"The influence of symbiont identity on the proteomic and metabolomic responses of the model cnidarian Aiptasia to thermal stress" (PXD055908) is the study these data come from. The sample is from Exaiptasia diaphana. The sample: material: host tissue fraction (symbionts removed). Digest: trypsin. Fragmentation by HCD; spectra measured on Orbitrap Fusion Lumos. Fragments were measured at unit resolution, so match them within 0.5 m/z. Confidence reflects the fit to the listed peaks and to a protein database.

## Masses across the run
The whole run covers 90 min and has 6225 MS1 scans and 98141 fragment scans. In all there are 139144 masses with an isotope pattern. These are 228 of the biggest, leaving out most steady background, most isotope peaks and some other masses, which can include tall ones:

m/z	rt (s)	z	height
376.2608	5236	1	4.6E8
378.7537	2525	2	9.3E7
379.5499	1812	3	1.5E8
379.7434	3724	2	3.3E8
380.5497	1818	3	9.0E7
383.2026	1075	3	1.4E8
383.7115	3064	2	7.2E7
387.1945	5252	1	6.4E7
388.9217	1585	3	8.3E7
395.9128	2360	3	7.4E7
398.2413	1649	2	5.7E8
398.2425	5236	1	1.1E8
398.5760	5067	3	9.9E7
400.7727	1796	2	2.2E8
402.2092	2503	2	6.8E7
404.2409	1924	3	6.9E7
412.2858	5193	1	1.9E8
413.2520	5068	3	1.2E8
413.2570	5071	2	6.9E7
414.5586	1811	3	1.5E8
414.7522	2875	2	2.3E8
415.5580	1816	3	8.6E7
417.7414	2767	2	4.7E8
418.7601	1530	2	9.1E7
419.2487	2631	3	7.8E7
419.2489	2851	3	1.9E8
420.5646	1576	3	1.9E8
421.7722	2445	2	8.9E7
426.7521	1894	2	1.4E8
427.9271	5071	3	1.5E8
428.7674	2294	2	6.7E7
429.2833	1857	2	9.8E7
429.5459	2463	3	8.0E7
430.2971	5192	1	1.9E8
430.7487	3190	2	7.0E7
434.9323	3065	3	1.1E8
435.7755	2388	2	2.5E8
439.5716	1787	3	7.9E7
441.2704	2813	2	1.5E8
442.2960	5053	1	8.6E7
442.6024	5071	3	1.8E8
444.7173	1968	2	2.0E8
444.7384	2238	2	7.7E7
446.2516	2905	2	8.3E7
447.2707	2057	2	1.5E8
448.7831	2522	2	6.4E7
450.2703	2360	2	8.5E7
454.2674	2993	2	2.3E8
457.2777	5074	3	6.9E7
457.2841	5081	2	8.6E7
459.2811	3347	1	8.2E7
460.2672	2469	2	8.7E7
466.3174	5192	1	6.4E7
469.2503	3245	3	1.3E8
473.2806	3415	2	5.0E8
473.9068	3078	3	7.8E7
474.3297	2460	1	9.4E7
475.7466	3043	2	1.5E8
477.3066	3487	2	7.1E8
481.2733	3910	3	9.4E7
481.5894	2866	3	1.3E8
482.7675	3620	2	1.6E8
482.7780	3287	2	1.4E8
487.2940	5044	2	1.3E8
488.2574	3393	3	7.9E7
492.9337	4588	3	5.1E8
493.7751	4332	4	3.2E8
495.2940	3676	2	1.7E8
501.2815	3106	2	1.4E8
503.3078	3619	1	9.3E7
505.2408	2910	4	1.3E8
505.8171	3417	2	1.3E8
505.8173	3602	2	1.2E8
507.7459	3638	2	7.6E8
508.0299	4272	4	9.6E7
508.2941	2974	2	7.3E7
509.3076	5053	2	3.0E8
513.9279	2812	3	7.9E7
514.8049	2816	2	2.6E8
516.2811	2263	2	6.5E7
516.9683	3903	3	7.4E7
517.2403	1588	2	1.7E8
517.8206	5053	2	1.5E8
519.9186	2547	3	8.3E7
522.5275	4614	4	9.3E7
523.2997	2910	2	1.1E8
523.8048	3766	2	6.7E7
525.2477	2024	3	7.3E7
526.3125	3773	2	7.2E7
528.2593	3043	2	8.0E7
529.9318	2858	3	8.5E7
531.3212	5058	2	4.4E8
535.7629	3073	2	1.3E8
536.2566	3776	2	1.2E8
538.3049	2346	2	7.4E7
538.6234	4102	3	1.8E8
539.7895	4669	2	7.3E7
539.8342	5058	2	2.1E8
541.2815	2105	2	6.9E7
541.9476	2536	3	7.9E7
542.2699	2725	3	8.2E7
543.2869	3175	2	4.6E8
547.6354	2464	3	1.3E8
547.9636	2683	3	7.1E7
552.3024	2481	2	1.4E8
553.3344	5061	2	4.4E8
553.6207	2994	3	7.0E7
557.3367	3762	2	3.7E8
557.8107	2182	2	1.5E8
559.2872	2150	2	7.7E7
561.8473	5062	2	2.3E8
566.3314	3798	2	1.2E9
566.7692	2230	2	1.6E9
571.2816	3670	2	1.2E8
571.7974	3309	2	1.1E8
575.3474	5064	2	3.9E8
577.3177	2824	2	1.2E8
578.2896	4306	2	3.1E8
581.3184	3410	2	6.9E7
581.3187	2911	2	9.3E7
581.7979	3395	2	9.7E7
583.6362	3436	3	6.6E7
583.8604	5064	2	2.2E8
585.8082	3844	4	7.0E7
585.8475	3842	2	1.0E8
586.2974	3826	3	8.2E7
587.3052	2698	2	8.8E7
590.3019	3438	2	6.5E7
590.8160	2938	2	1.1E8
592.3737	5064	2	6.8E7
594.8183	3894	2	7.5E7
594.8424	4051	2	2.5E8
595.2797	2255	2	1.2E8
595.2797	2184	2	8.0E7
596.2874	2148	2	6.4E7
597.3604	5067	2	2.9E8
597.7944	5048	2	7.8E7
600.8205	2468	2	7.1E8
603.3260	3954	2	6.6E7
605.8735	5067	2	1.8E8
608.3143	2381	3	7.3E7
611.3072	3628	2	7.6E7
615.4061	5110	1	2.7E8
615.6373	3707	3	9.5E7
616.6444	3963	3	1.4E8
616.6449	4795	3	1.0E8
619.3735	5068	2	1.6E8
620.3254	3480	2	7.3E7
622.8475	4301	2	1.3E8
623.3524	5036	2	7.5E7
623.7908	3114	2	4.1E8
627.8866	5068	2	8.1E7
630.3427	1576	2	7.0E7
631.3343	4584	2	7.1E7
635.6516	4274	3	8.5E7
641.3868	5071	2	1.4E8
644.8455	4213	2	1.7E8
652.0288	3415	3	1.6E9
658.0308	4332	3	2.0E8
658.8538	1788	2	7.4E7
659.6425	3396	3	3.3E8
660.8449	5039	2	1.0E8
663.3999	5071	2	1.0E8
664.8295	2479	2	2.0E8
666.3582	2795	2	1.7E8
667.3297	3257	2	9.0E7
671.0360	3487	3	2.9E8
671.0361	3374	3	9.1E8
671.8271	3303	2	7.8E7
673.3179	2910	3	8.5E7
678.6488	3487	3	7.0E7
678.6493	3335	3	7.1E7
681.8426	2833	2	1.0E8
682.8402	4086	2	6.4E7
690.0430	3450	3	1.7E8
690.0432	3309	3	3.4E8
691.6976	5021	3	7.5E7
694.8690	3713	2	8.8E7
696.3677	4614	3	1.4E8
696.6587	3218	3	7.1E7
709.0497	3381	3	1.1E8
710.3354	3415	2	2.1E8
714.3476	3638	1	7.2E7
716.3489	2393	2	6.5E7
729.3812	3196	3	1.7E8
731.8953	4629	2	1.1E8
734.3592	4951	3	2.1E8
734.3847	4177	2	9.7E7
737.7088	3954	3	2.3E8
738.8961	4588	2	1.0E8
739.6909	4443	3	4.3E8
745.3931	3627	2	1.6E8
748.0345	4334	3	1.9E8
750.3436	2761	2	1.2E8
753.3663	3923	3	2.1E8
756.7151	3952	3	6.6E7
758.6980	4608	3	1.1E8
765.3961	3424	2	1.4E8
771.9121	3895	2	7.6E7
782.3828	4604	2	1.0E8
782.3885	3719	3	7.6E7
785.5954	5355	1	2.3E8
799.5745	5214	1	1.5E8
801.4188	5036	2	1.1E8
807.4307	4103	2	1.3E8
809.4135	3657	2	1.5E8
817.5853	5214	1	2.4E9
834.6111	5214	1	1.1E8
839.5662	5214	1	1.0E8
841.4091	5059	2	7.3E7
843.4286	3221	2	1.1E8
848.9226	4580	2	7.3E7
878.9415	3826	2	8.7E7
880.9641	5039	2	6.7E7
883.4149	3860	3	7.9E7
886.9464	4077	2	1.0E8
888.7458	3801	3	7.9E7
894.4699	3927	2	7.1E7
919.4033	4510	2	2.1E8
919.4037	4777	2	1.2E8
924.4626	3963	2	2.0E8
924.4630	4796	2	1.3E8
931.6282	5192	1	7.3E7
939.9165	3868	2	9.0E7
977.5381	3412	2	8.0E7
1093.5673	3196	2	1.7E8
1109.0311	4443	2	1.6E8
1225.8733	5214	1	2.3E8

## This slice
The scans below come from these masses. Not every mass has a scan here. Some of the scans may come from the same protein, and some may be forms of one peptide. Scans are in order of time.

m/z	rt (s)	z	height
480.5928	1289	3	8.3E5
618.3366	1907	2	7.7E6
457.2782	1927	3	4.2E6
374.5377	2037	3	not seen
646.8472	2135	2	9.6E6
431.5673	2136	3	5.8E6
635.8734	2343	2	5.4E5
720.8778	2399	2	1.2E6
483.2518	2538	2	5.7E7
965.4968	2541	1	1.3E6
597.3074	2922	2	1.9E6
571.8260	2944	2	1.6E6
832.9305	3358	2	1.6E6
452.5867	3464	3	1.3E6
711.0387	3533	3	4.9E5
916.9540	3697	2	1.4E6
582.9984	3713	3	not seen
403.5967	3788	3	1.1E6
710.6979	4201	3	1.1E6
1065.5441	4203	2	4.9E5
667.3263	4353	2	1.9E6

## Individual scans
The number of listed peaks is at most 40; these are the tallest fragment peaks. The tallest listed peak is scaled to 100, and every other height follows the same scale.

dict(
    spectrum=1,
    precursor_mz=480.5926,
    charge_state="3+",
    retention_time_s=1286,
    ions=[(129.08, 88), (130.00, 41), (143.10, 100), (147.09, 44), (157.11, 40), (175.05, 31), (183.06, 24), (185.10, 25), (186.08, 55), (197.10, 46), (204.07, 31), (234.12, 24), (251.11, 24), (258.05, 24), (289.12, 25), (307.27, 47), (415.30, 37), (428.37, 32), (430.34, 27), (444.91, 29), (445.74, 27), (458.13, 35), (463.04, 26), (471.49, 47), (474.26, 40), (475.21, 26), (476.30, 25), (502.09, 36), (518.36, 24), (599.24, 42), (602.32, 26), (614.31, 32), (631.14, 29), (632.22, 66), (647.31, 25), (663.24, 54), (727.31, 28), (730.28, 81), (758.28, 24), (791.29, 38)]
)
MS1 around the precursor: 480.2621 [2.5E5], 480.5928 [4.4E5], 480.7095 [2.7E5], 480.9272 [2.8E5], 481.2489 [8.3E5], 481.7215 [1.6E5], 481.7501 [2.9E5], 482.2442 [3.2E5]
Peak labels: [(147.09, "y1"), (289.12, "y3"), (474.26, "y5"), (632.22, "y7"), (614.31, "y13++"), (663.24, "y14++"), (647.31, "b14++"), (129.08, "y1-H2O"), (186.08, "a2")]
Sequence: NVIHTGSVGTGQAAK 0.90
From: 3-hydroxyisobutyrate dehydrogenase (A0A913YAJ3)

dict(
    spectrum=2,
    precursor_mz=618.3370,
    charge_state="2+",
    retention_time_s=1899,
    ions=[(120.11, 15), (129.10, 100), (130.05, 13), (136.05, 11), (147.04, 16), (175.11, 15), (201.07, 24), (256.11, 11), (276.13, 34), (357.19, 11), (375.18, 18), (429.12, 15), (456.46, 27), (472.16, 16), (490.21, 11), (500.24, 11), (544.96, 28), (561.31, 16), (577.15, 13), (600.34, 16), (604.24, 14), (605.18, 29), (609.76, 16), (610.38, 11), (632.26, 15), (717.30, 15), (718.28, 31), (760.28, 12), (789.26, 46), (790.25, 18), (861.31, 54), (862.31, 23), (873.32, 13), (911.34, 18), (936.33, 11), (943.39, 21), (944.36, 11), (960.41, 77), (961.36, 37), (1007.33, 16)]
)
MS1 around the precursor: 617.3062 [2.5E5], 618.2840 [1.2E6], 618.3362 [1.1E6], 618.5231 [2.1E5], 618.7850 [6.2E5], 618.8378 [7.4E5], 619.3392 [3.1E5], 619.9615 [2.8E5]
Peak labels: [(147.04, "y1"), (632.26, "y5"), (760.28, "y6"), (861.31, "y7"), (960.41, "y8"), (544.96, "y9++"), (375.18, "b3"), (604.24, "b5"), (718.28, "b6"), (129.10, "y1-H2O"), (500.24, "y4-H2O"), (357.19, "b3-H2O"), (276.13, "y2 or b2"), (943.39, "b8-NH3 or y8-NH3"), (862.31, "y7 13C"), (961.36, "y8 13C")]
Sequence: FKVTQNELEK 0.99
From: Tropomyosin (A0A913X8Z2)

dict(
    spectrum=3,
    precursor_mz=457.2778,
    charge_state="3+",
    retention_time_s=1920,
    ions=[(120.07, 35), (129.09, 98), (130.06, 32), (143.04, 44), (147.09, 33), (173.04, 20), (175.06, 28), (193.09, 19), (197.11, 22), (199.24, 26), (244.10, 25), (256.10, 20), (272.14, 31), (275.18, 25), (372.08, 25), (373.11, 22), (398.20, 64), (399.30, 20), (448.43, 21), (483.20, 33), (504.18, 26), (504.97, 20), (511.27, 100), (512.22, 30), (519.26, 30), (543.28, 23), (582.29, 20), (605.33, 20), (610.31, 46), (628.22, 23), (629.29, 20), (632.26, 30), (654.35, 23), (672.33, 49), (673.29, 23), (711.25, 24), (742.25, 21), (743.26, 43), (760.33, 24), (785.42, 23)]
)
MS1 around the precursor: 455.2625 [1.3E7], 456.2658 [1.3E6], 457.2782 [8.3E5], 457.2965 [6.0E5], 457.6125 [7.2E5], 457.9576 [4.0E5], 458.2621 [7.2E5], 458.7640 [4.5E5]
Peak labels: [(147.09, "y1"), (275.18, "y2"), (519.26, "y4"), (632.26, "y5"), (760.33, "y6"), (398.20, "b3"), (511.27, "b4"), (256.10, "b4++"), (610.31, "b5"), (129.09, "a1 or y1-H2O"), (399.30, "b3 13C"), (512.22, "b4 13C")]
Sequence: RIQLVQIEDKK 0.95
From: Tropomyosin (A0A913X8Z2)

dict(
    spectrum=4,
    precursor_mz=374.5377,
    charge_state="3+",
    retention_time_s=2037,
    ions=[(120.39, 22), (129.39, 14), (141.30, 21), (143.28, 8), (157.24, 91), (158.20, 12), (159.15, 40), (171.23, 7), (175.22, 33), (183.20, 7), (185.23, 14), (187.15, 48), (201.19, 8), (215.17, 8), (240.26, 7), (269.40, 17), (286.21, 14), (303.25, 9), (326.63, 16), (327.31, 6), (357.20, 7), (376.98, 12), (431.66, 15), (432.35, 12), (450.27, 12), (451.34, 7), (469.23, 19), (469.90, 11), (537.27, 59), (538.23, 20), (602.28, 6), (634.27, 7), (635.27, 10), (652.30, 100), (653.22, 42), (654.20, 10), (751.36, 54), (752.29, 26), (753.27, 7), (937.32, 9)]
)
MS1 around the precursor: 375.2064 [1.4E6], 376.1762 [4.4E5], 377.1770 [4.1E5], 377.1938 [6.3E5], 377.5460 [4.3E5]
Peak labels: [(175.22, "y1"), (303.25, "y2"), (450.27, "y3"), (537.27, "y4"), (269.40, "y4++"), (652.30, "y5"), (326.63, "y5++"), (751.36, "y6"), (937.32, "y8"), (469.23, "y8++"), (185.23, "b2"), (286.21, "y2-NH3"), (634.27, "y5-H2O"), (635.27, "y5-NH3"), (431.66, "y7-H2O++"), (157.24, "a2"), (538.23, "y4 13C"), (653.22, "y5 13C"), (752.29, "y6 13C")]
Sequence: ALGEVDSFKR 0.99
From: Tropomyosin (A0A913X8Z2)

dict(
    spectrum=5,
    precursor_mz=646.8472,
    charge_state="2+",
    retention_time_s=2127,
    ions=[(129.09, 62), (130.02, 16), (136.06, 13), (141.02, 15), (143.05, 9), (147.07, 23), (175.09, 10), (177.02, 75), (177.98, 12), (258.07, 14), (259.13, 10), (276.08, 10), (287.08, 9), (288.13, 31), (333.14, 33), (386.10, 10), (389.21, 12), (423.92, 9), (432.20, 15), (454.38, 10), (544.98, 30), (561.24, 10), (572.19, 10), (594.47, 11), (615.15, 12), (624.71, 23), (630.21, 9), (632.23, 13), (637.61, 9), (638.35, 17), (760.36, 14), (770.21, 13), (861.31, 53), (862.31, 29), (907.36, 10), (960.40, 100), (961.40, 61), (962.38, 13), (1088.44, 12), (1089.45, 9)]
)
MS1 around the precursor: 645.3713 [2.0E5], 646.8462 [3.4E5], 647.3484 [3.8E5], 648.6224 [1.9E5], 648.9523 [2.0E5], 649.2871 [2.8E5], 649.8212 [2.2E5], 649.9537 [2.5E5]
Against scan 2, the neutral mass is about 57.02 Da heavier. Recurring here: scan 2's y1, y5, y6, y7, y8 and y9++. Shifted by that mass: that scan's b3 to 432.20.
Peak labels: [(147.07, "y1"), (276.08, "y2"), (389.21, "y3"), (632.23, "y5"), (760.36, "y6"), (861.31, "y7"), (960.40, "y8"), (1088.44, "y9"), (544.98, "y9++"), (333.14, "b2"), (432.20, "b3"), (129.09, "y1-H2O"), (258.07, "y2-H2O"), (177.02, "a1"), (637.61, "precursor-H2O++"), (862.31, "y7 13C"), (961.40, "y8 13C"), (1089.45, "y9 13C")]
Sequence: [Carbamidomethyl]-FKVTQNELEK 0.90
From: Tropomyosin (A0A913X8Z2)

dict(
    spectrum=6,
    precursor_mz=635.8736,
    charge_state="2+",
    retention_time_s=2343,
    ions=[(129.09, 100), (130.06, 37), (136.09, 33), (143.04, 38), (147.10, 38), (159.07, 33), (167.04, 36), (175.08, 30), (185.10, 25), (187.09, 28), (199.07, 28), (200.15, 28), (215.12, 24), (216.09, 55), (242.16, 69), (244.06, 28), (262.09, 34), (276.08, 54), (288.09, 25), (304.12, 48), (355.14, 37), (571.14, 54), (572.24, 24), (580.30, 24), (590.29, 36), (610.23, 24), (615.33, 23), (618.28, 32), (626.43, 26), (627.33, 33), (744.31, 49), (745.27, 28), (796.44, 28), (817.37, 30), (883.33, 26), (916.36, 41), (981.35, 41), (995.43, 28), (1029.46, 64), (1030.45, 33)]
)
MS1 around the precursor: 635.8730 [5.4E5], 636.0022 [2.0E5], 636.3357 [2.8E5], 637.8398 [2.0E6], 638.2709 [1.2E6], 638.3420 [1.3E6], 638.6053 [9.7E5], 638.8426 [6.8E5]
Peak labels: [(147.10, "y1"), (817.37, "y6"), (916.36, "y7"), (1029.46, "y8"), (242.16, "b2"), (355.14, "b3"), (129.09, "y1-H2O"), (1030.45, "y8 13C")]
Sequence: IQLVQIE[Carbamidomethyl]DKK 0.20 / IQLVQIED[Carbamidomethyl]KK 0.15 / none of these 0.65
Too few site-determining ions to place the modification firmly.
From: Tropomyosin (A0A913X8Z2), if the peptide is right

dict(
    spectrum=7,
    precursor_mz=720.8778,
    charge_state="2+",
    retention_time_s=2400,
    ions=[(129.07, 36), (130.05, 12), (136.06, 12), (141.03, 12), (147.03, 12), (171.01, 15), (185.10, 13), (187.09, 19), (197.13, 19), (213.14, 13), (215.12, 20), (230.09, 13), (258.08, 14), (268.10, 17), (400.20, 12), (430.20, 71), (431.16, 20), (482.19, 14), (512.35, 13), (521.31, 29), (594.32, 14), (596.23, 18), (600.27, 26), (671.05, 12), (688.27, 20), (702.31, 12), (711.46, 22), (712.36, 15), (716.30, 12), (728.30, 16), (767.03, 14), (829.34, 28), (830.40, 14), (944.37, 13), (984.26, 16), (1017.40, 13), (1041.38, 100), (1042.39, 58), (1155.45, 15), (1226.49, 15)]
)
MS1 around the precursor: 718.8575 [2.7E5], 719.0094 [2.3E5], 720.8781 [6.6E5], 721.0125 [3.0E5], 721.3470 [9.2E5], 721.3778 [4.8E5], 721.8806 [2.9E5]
Peak labels: [(430.20, "y4"), (600.27, "y6"), (728.30, "y7"), (829.34, "y8"), (944.37, "y9"), (1041.38, "y10"), (521.31, "y10++"), (1155.45, "y11"), (1226.49, "y12"), (215.12, "b2"), (400.20, "b4"), (512.35, "y10-H2O++"), (197.13, "b2-H2O"), (268.10, "b3-H2O"), (594.32, "b6-H2O"), (187.09, "a2"), (258.08, "a3"), (431.16, "y4 13C"), (830.40, "y8 13C"), (1042.39, "y10 13C")]
Sequence: ITANPDTQGIPTGR 0.99
From: Sortilin-related receptor (A0A913YJY4)

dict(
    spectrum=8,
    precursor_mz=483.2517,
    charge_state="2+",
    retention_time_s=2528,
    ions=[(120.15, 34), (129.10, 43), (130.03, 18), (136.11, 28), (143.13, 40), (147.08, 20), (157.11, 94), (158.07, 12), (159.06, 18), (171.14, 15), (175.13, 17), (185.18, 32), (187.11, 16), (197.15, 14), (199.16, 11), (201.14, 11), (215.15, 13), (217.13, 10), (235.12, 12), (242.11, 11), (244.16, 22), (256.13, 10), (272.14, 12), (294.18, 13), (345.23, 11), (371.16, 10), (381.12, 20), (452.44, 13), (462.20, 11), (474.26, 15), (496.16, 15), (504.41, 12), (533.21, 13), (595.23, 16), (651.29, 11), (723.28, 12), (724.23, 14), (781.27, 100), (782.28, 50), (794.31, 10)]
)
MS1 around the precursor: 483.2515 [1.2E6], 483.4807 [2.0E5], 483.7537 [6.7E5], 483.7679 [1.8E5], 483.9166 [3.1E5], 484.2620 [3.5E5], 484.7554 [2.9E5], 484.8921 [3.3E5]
Compared with scan 4, this peptide measures about 156.10 Da lighter. Recurring here: scan 4's b2. Moved by the same mass: scan 4's y2 to 147.08 (y1 here), y3 to 294.18 (y2 here), y4 to 381.12 (y3 here), y5 to 496.16 (y4 here), y6 to 595.23 (y5 here).
Peak labels: [(147.08, "y1"), (294.18, "y2"), (381.12, "y3"), (496.16, "y4"), (595.23, "y5"), (724.23, "y6"), (781.27, "y7"), (185.18, "b2"), (242.11, "b3"), (371.16, "b4"), (129.10, "y1-H2O"), (157.11, "a2"), (474.26, "precursor-H2O++"), (120.15, "Imm-F"), (782.28, "y7 13C")]
Sequence: ALGEVDSFK 0.99
From: Tropomyosin (A0A913X8Z2)

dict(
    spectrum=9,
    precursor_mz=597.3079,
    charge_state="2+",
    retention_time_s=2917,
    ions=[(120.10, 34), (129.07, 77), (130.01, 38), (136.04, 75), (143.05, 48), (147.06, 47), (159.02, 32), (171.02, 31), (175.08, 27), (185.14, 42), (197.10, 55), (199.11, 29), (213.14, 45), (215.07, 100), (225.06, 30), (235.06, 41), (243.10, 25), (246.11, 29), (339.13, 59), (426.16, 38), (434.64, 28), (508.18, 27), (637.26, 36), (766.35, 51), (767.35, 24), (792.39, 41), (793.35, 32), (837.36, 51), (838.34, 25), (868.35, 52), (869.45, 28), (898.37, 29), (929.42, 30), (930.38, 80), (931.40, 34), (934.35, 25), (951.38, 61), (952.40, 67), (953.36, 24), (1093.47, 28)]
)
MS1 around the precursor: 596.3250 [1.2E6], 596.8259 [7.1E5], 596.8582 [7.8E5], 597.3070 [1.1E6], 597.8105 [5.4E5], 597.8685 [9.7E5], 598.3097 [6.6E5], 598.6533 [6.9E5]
Peak labels: [(147.06, "y1"), (246.11, "y2"), (508.18, "y4"), (637.26, "y5"), (766.35, "y6"), (837.36, "y7"), (951.38, "y8"), (243.10, "b2"), (129.07, "y1-H2O"), (934.35, "y8-NH3"), (225.06, "b2-H2O"), (339.13, "b3-H2O"), (930.38, "b8-H2O"), (215.07, "a2"), (136.04, "Imm-Y"), (767.35, "y6 13C"), (838.34, "y7 13C"), (931.40, "b8-H2O 13C")]
Sequence: ELNAEEYVVK 0.99
From: Succinate-CoA ligase subunit beta (A0A913XF06)

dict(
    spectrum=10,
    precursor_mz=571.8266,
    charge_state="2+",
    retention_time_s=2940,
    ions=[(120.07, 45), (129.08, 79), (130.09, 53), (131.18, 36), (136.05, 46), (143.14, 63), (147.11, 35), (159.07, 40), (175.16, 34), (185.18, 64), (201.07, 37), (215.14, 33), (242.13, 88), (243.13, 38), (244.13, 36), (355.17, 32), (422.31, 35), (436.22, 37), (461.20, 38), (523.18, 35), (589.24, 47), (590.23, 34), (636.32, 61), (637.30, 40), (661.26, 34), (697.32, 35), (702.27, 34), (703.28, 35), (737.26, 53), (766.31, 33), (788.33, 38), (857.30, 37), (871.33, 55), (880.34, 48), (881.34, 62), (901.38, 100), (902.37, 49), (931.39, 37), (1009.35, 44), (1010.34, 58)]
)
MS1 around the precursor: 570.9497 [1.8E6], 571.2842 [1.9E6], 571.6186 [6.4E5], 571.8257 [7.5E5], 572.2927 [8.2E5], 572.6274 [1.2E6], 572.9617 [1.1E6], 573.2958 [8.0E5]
Peak labels: [(147.11, "y1"), (788.33, "y6"), (901.38, "y7"), (242.13, "b2"), (355.17, "b3"), (881.34, "b7"), (129.08, "y1-H2O"), (902.37, "y7 13C")]
Sequence: IQLVQIE[Carbamidomethyl]DK 0.30 / IQLVQIED[Carbamidomethyl]K 0.05 / none of these 0.65
Too few site-determining ions to place the modification firmly.
From: Tropomyosin (A0A913X8Z2), if the peptide is right

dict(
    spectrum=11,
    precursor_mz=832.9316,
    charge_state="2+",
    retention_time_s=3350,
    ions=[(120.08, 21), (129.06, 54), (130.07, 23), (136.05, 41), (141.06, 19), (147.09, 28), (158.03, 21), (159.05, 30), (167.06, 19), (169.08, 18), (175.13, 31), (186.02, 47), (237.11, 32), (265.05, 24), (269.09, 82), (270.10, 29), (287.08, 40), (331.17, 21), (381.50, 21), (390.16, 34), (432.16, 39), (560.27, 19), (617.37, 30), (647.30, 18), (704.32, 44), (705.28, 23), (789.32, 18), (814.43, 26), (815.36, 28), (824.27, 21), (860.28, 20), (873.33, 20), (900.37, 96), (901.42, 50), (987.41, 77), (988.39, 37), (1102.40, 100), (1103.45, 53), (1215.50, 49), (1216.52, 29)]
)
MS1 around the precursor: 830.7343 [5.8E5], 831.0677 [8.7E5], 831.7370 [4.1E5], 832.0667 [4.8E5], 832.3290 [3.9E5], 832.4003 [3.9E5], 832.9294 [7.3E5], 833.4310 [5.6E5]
Peak labels: [(147.09, "y1"), (390.16, "y4"), (560.27, "y6"), (617.37, "y7"), (704.32, "y8"), (900.37, "y10"), (987.41, "y11"), (1102.40, "y12"), (1215.50, "y13"), (186.02, "b2"), (287.08, "b3"), (129.06, "y1-H2O"), (169.08, "b2-NH3"), (269.09, "b3-H2O"), (432.16, "b4-H2O"), (158.03, "a2"), (136.05, "Imm-Y"), (705.28, "y8 13C"), (901.42, "y10 13C"), (988.39, "y11 13C"), (1103.45, "y12 13C"), (1216.52, "y13 13C")]
Sequence: NATYLDSPVSGGITAAK 0.99
From: 3-hydroxyisobutyrate dehydrogenase (A0A913YAJ3)

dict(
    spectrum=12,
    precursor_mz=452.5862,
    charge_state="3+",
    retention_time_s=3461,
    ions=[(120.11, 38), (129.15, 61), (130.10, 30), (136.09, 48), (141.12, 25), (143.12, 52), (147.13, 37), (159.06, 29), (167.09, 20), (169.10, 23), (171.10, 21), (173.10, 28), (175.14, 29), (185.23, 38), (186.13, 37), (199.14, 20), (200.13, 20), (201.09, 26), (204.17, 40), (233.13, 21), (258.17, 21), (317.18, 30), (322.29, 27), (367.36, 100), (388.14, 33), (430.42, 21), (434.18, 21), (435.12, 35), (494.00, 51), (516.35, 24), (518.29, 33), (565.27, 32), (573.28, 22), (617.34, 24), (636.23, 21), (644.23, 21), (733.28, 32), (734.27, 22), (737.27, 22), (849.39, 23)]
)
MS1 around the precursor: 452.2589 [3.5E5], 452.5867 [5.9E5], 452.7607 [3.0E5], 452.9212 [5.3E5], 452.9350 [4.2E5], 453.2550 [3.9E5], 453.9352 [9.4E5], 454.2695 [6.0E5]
Peak labels: [(147.13, "y1"), (204.17, "y2"), (317.18, "y3"), (159.06, "y3++"), (388.14, "y4"), (573.28, "y6"), (849.39, "y8"), (494.00, "y9++"), (367.36, "y10+++"), (129.15, "y1-H2O"), (169.10, "b2-NH3"), (136.09, "Imm-Y")]
Sequence: ANALHYLNAALGK 0.99
From: Aminoacyl tRNA synthase complex-interacting multifunctional protein 2 (A0A913XDM3)

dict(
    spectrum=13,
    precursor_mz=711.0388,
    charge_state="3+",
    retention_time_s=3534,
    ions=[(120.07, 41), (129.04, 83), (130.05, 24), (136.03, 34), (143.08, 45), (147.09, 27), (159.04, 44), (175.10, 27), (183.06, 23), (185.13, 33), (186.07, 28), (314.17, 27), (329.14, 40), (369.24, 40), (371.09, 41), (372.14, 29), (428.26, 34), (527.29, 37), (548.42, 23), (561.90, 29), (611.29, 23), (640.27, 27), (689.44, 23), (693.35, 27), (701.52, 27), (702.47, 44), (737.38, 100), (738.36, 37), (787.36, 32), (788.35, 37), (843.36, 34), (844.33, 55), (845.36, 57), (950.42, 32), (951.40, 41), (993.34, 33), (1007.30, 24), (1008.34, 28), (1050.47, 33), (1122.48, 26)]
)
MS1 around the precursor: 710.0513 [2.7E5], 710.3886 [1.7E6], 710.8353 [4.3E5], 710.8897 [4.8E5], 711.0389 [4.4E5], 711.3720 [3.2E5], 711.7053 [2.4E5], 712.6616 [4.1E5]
Peak labels: [(175.10, "y1"), (329.14, "y3"), (428.26, "y4"), (527.29, "y5"), (640.27, "y6"), (737.38, "y7"), (369.24, "y7++"), (1122.48, "b10"), (561.90, "b10++"), (950.42, "b18++"), (143.08, "a1"), (120.07, "Imm-F"), (738.36, "y7 13C")]
Sequence: [Carbamidomethyl]-IKGVESC[Carbamidomethyl]FGSSGQPLVVPGR 0.20 / IKGVE[Carbamidomethyl]SC[Carbamidomethyl]FGSSGQPLVVPGR 0.15 / none of these 0.65
Too few site-determining ions to place the modification firmly.
From: Pleckstrin homology domain-containing family F member 2 (A0A913X1U6), if the peptide is right

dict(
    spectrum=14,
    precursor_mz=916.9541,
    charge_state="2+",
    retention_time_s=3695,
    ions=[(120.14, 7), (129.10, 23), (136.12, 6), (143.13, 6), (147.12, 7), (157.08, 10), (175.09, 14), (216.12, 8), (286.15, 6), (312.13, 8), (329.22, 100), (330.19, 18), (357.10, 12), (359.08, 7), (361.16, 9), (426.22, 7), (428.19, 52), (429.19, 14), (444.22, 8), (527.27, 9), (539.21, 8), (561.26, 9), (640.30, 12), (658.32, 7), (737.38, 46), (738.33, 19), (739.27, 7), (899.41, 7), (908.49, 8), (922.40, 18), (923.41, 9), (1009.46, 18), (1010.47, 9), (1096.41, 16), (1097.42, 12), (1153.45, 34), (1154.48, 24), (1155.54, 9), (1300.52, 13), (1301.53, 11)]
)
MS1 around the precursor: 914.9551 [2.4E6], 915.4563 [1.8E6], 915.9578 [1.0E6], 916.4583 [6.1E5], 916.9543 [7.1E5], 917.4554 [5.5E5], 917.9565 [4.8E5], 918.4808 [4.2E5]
Peak labels: [(175.09, "y1"), (329.22, "y3"), (428.19, "y4"), (527.27, "y5"), (640.30, "y6"), (737.38, "y7"), (922.40, "y9"), (1009.46, "y10"), (1153.45, "y12"), (1300.52, "y13"), (157.08, "b2"), (286.15, "b3"), (312.13, "y3-NH3"), (129.10, "a2"), (1096.41, "b11 or y11"), (120.14, "Imm-F"), (429.19, "y4 13C"), (738.33, "y7 13C"), (923.41, "y9 13C"), (1010.47, "y10 13C"), (1154.48, "y12 13C"), (1301.53, "y13 13C")]
Sequence: GVESC[Carbamidomethyl]FGSSGQPLVVPGR 0.99
From: Pleckstrin homology domain-containing family F member 2 (A0A913X1U6)

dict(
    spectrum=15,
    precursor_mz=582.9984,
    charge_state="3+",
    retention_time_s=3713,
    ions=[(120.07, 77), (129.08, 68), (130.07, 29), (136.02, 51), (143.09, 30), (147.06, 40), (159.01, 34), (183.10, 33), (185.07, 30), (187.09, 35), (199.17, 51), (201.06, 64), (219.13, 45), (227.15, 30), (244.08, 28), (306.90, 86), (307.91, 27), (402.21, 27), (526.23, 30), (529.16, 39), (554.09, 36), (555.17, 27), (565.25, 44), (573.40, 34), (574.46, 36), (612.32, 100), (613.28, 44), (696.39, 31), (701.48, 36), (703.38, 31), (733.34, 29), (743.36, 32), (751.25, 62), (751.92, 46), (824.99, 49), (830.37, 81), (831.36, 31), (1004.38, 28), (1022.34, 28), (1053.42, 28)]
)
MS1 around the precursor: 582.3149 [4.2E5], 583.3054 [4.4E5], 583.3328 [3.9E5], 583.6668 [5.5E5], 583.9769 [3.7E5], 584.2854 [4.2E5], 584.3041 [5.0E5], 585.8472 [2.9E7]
Peak labels: [(147.06, "y1"), (402.21, "y4"), (612.32, "y6"), (306.90, "y6++"), (1022.34, "b9"), (129.08, "y1-H2O"), (1004.38, "b9-H2O"), (613.28, "y6 13C")]
Sequence: AQH[Carbamidomethyl]ILEESGLPIIAAK 0.20 / AQHILE[Carbamidomethyl]ESGLPIIAAK 0.10 / AQHILEE[Carbamidomethyl]SGLPIIAAK 0.10 / none of these 0.60
Too few site-determining ions to place the modification firmly.
From: Succinate-CoA ligase subunit beta (A0A913XF06), if the peptide is right

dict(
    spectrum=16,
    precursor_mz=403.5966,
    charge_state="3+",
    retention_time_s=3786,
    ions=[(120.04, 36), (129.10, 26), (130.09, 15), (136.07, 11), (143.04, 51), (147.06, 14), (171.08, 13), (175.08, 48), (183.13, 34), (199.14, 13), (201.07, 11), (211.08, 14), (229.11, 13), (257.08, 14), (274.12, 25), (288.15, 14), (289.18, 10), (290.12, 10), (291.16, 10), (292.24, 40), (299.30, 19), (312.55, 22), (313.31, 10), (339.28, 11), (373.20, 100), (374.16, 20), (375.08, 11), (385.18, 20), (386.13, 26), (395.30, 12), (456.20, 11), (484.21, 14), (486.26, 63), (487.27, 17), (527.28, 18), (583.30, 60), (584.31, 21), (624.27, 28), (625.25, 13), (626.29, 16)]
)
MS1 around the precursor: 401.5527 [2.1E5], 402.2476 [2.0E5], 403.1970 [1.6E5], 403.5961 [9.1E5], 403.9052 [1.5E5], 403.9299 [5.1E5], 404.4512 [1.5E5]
Peak labels: [(175.08, "y1"), (274.12, "y2"), (373.20, "y3"), (486.26, "y4"), (583.30, "y5"), (292.24, "y5++"), (456.20, "y8++"), (171.08, "b1"), (299.30, "b2"), (527.28, "b4"), (626.29, "b5"), (257.08, "y2-NH3"), (143.04, "a1"), (374.16, "y3 13C"), (487.27, "y4 13C"), (584.31, "y5 13C")]
Sequence: [Carbamidomethyl]-LKLDVPIVVR 0.70 / LKLD[Carbamidomethyl]VPIVVR 0.10 / LK[Carbamidomethyl]LDVPIVVR 0.05 / none of these 0.15
Too few site-determining ions to place the modification firmly.
From: Succinate-CoA ligase subunit beta (A0A913XF06)

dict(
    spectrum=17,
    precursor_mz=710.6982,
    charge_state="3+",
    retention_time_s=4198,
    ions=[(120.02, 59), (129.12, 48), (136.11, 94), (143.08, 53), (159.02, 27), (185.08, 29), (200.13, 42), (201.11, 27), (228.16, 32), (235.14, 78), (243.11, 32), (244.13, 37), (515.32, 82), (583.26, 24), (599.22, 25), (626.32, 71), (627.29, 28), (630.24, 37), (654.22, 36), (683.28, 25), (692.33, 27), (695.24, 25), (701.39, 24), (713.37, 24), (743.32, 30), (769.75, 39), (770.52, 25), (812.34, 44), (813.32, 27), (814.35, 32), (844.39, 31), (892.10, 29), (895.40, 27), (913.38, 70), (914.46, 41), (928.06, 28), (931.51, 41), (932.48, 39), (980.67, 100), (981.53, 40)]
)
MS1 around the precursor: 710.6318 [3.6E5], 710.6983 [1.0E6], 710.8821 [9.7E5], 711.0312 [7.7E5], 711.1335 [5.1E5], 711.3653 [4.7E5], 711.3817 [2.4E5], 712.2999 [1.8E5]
Peak labels: [(515.32, "y5"), (630.24, "y6"), (743.32, "y7"), (844.39, "y8"), (931.51, "y9"), (980.67, "y18++"), (599.22, "b6"), (129.12, "y1-H2O"), (200.13, "y2-H2O"), (695.24, "b7-NH3"), (143.08, "a2")]
Sequence: AVQDNALLVDC[Carbamidomethyl]STIDPSIAK 0.90
From: 3-hydroxyisobutyrate dehydrogenase (A0A913YAJ3)

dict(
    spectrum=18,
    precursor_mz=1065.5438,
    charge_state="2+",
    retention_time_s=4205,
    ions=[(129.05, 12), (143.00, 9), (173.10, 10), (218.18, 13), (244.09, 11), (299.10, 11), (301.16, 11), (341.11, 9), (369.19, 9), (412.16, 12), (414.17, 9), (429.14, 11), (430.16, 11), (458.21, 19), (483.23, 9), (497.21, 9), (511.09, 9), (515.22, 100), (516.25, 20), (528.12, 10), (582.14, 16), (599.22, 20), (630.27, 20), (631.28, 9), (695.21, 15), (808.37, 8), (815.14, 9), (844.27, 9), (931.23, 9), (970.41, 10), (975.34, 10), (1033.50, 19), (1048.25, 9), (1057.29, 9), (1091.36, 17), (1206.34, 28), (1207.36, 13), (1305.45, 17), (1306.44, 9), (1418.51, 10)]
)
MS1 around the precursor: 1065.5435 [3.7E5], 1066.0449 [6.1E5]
Same neutral mass as scan 17, at another charge and at about the same time. Shared peaks include scan 17's b6, y5, y6, y8 and y9.
Peak labels: [(218.18, "y2"), (515.22, "y5"), (630.27, "y6"), (844.27, "y8"), (931.23, "y9"), (1091.36, "y10"), (1206.34, "y11"), (1305.45, "y12"), (1418.51, "y13"), (299.10, "b3"), (414.17, "b4"), (528.12, "b5"), (599.22, "b6"), (129.05, "y1-H2O"), (497.21, "y5-H2O"), (511.09, "b5-NH3"), (582.14, "b6-NH3"), (695.21, "b7-NH3"), (808.37, "b8-NH3"), (143.00, "a2"), (516.25, "y5 13C"), (631.28, "y6 13C"), (1207.36, "y11 13C"), (1306.44, "y12 13C")]
Sequence: AVQDNALLVDC[Carbamidomethyl]STIDPSIAK 0.99
From: 3-hydroxyisobutyrate dehydrogenase (A0A913YAJ3)

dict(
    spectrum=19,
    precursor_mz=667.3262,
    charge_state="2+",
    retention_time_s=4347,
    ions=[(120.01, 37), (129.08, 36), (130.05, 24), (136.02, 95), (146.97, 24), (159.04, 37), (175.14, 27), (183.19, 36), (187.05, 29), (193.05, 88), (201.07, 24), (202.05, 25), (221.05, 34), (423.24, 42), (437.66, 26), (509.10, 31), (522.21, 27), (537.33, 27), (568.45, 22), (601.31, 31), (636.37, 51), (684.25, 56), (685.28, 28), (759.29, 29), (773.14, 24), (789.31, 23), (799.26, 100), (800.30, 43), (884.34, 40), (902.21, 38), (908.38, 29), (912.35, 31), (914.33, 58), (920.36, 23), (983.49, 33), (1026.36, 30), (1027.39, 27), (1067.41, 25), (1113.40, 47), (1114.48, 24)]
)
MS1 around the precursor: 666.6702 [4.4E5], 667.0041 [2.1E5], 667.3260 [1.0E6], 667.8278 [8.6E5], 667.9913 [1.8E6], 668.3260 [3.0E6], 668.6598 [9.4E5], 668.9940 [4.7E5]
Peak labels: [(146.97, "y1"), (537.33, "y5"), (684.25, "y6"), (799.26, "y7"), (912.35, "y8"), (1026.36, "y9"), (1113.40, "y10"), (221.05, "b2"), (129.08, "y1-H2O"), (193.05, "a2"), (120.01, "Imm-F"), (136.02, "Imm-Y"), (685.28, "y6 13C"), (800.30, "y7 13C"), (1114.48, "y10 13C")]
Sequence: GYSNLDFGSVFK 0.99
From: 3-hydroxyisobutyrate dehydrogenase (A0A913YAJ3)

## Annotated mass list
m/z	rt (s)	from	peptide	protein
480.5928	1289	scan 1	NVIHTGSVGTGQAAK	3-hydroxyisobutyrate dehydrogenase (A0A913YAJ3)
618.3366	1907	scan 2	FKVTQNELEK	Tropomyosin (A0A913X8Z2)
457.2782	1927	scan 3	RIQLVQIEDKK	Tropomyosin (A0A913X8Z2)
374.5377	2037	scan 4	ALGEVDSFKR	Tropomyosin (A0A913X8Z2)
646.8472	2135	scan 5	[Carbamidomethyl]-FKVTQNELEK	Tropomyosin (A0A913X8Z2)
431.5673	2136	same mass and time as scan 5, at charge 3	[Carbamidomethyl]-FKVTQNELEK	Tropomyosin (A0A913X8Z2)
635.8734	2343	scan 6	IQLVQIE[Carbamidomethyl]DKK (only a guess)	Tropomyosin (A0A913X8Z2), if the peptide is right
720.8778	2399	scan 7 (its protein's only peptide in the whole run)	ITANPDTQGIPTGR	Sortilin-related receptor (A0A913YJY4) (rests on one peptide)
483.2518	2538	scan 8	ALGEVDSFK	Tropomyosin (A0A913X8Z2)
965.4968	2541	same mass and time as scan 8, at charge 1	ALGEVDSFK	Tropomyosin (A0A913X8Z2)
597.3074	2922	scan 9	ELNAEEYVVK	Succinate-CoA ligase subunit beta (A0A913XF06)
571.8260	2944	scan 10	IQLVQIE[Carbamidomethyl]DK (only a guess)	Tropomyosin (A0A913X8Z2), if the peptide is right
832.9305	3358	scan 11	NATYLDSPVSGGITAAK	3-hydroxyisobutyrate dehydrogenase (A0A913YAJ3)
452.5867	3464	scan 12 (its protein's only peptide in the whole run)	ANALHYLNAALGK	Aminoacyl tRNA synthase complex-interacting multifunctional protein 2 (A0A913XDM3) (rests on one peptide)
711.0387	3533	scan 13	[Carbamidomethyl]-IKGVESC[Carbamidomethyl]FGSSGQPLVVPGR (only a guess)	Pleckstrin homology domain-containing family F member 2 (A0A913X1U6), if the peptide is right
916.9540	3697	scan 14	GVESC[Carbamidomethyl]FGSSGQPLVVPGR	Pleckstrin homology domain-containing family F member 2 (A0A913X1U6)
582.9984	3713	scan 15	AQH[Carbamidomethyl]ILEESGLPIIAAK (only a guess)	Succinate-CoA ligase subunit beta (A0A913XF06), if the peptide is right
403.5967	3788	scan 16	[Carbamidomethyl]-LKLDVPIVVR (site uncertain)	Succinate-CoA ligase subunit beta (A0A913XF06)
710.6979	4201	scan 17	AVQDNALLVDC[Carbamidomethyl]STIDPSIAK	3-hydroxyisobutyrate dehydrogenase (A0A913YAJ3)
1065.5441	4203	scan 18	AVQDNALLVDC[Carbamidomethyl]STIDPSIAK	3-hydroxyisobutyrate dehydrogenase (A0A913YAJ3)
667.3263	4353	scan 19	GYSNLDFGSVFK	3-hydroxyisobutyrate dehydrogenase (A0A913YAJ3)

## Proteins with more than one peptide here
- Scans 1, 11, 17, 18 and 19: 4 peptides of 3-hydroxyisobutyrate dehydrogenase (A0A913YAJ3). These scans cover residues 115-134, 144-160, 188-202 and 310-321 of its 330 residues.
- Scans 2, 3, 4, 5 and 8: 4 peptides of Tropomyosin (A0A913X8Z2). These scans cover residues 45-65 and 133-142 of its 277 residues. Scans 6 and 10 may belong here too.
- Scans 9 and 16: 2 peptides of Succinate-CoA ligase subunit beta (A0A913XF06). These scans cover residues 17-26 and 326-335 of its 374 residues. Scan 15 may belong here too.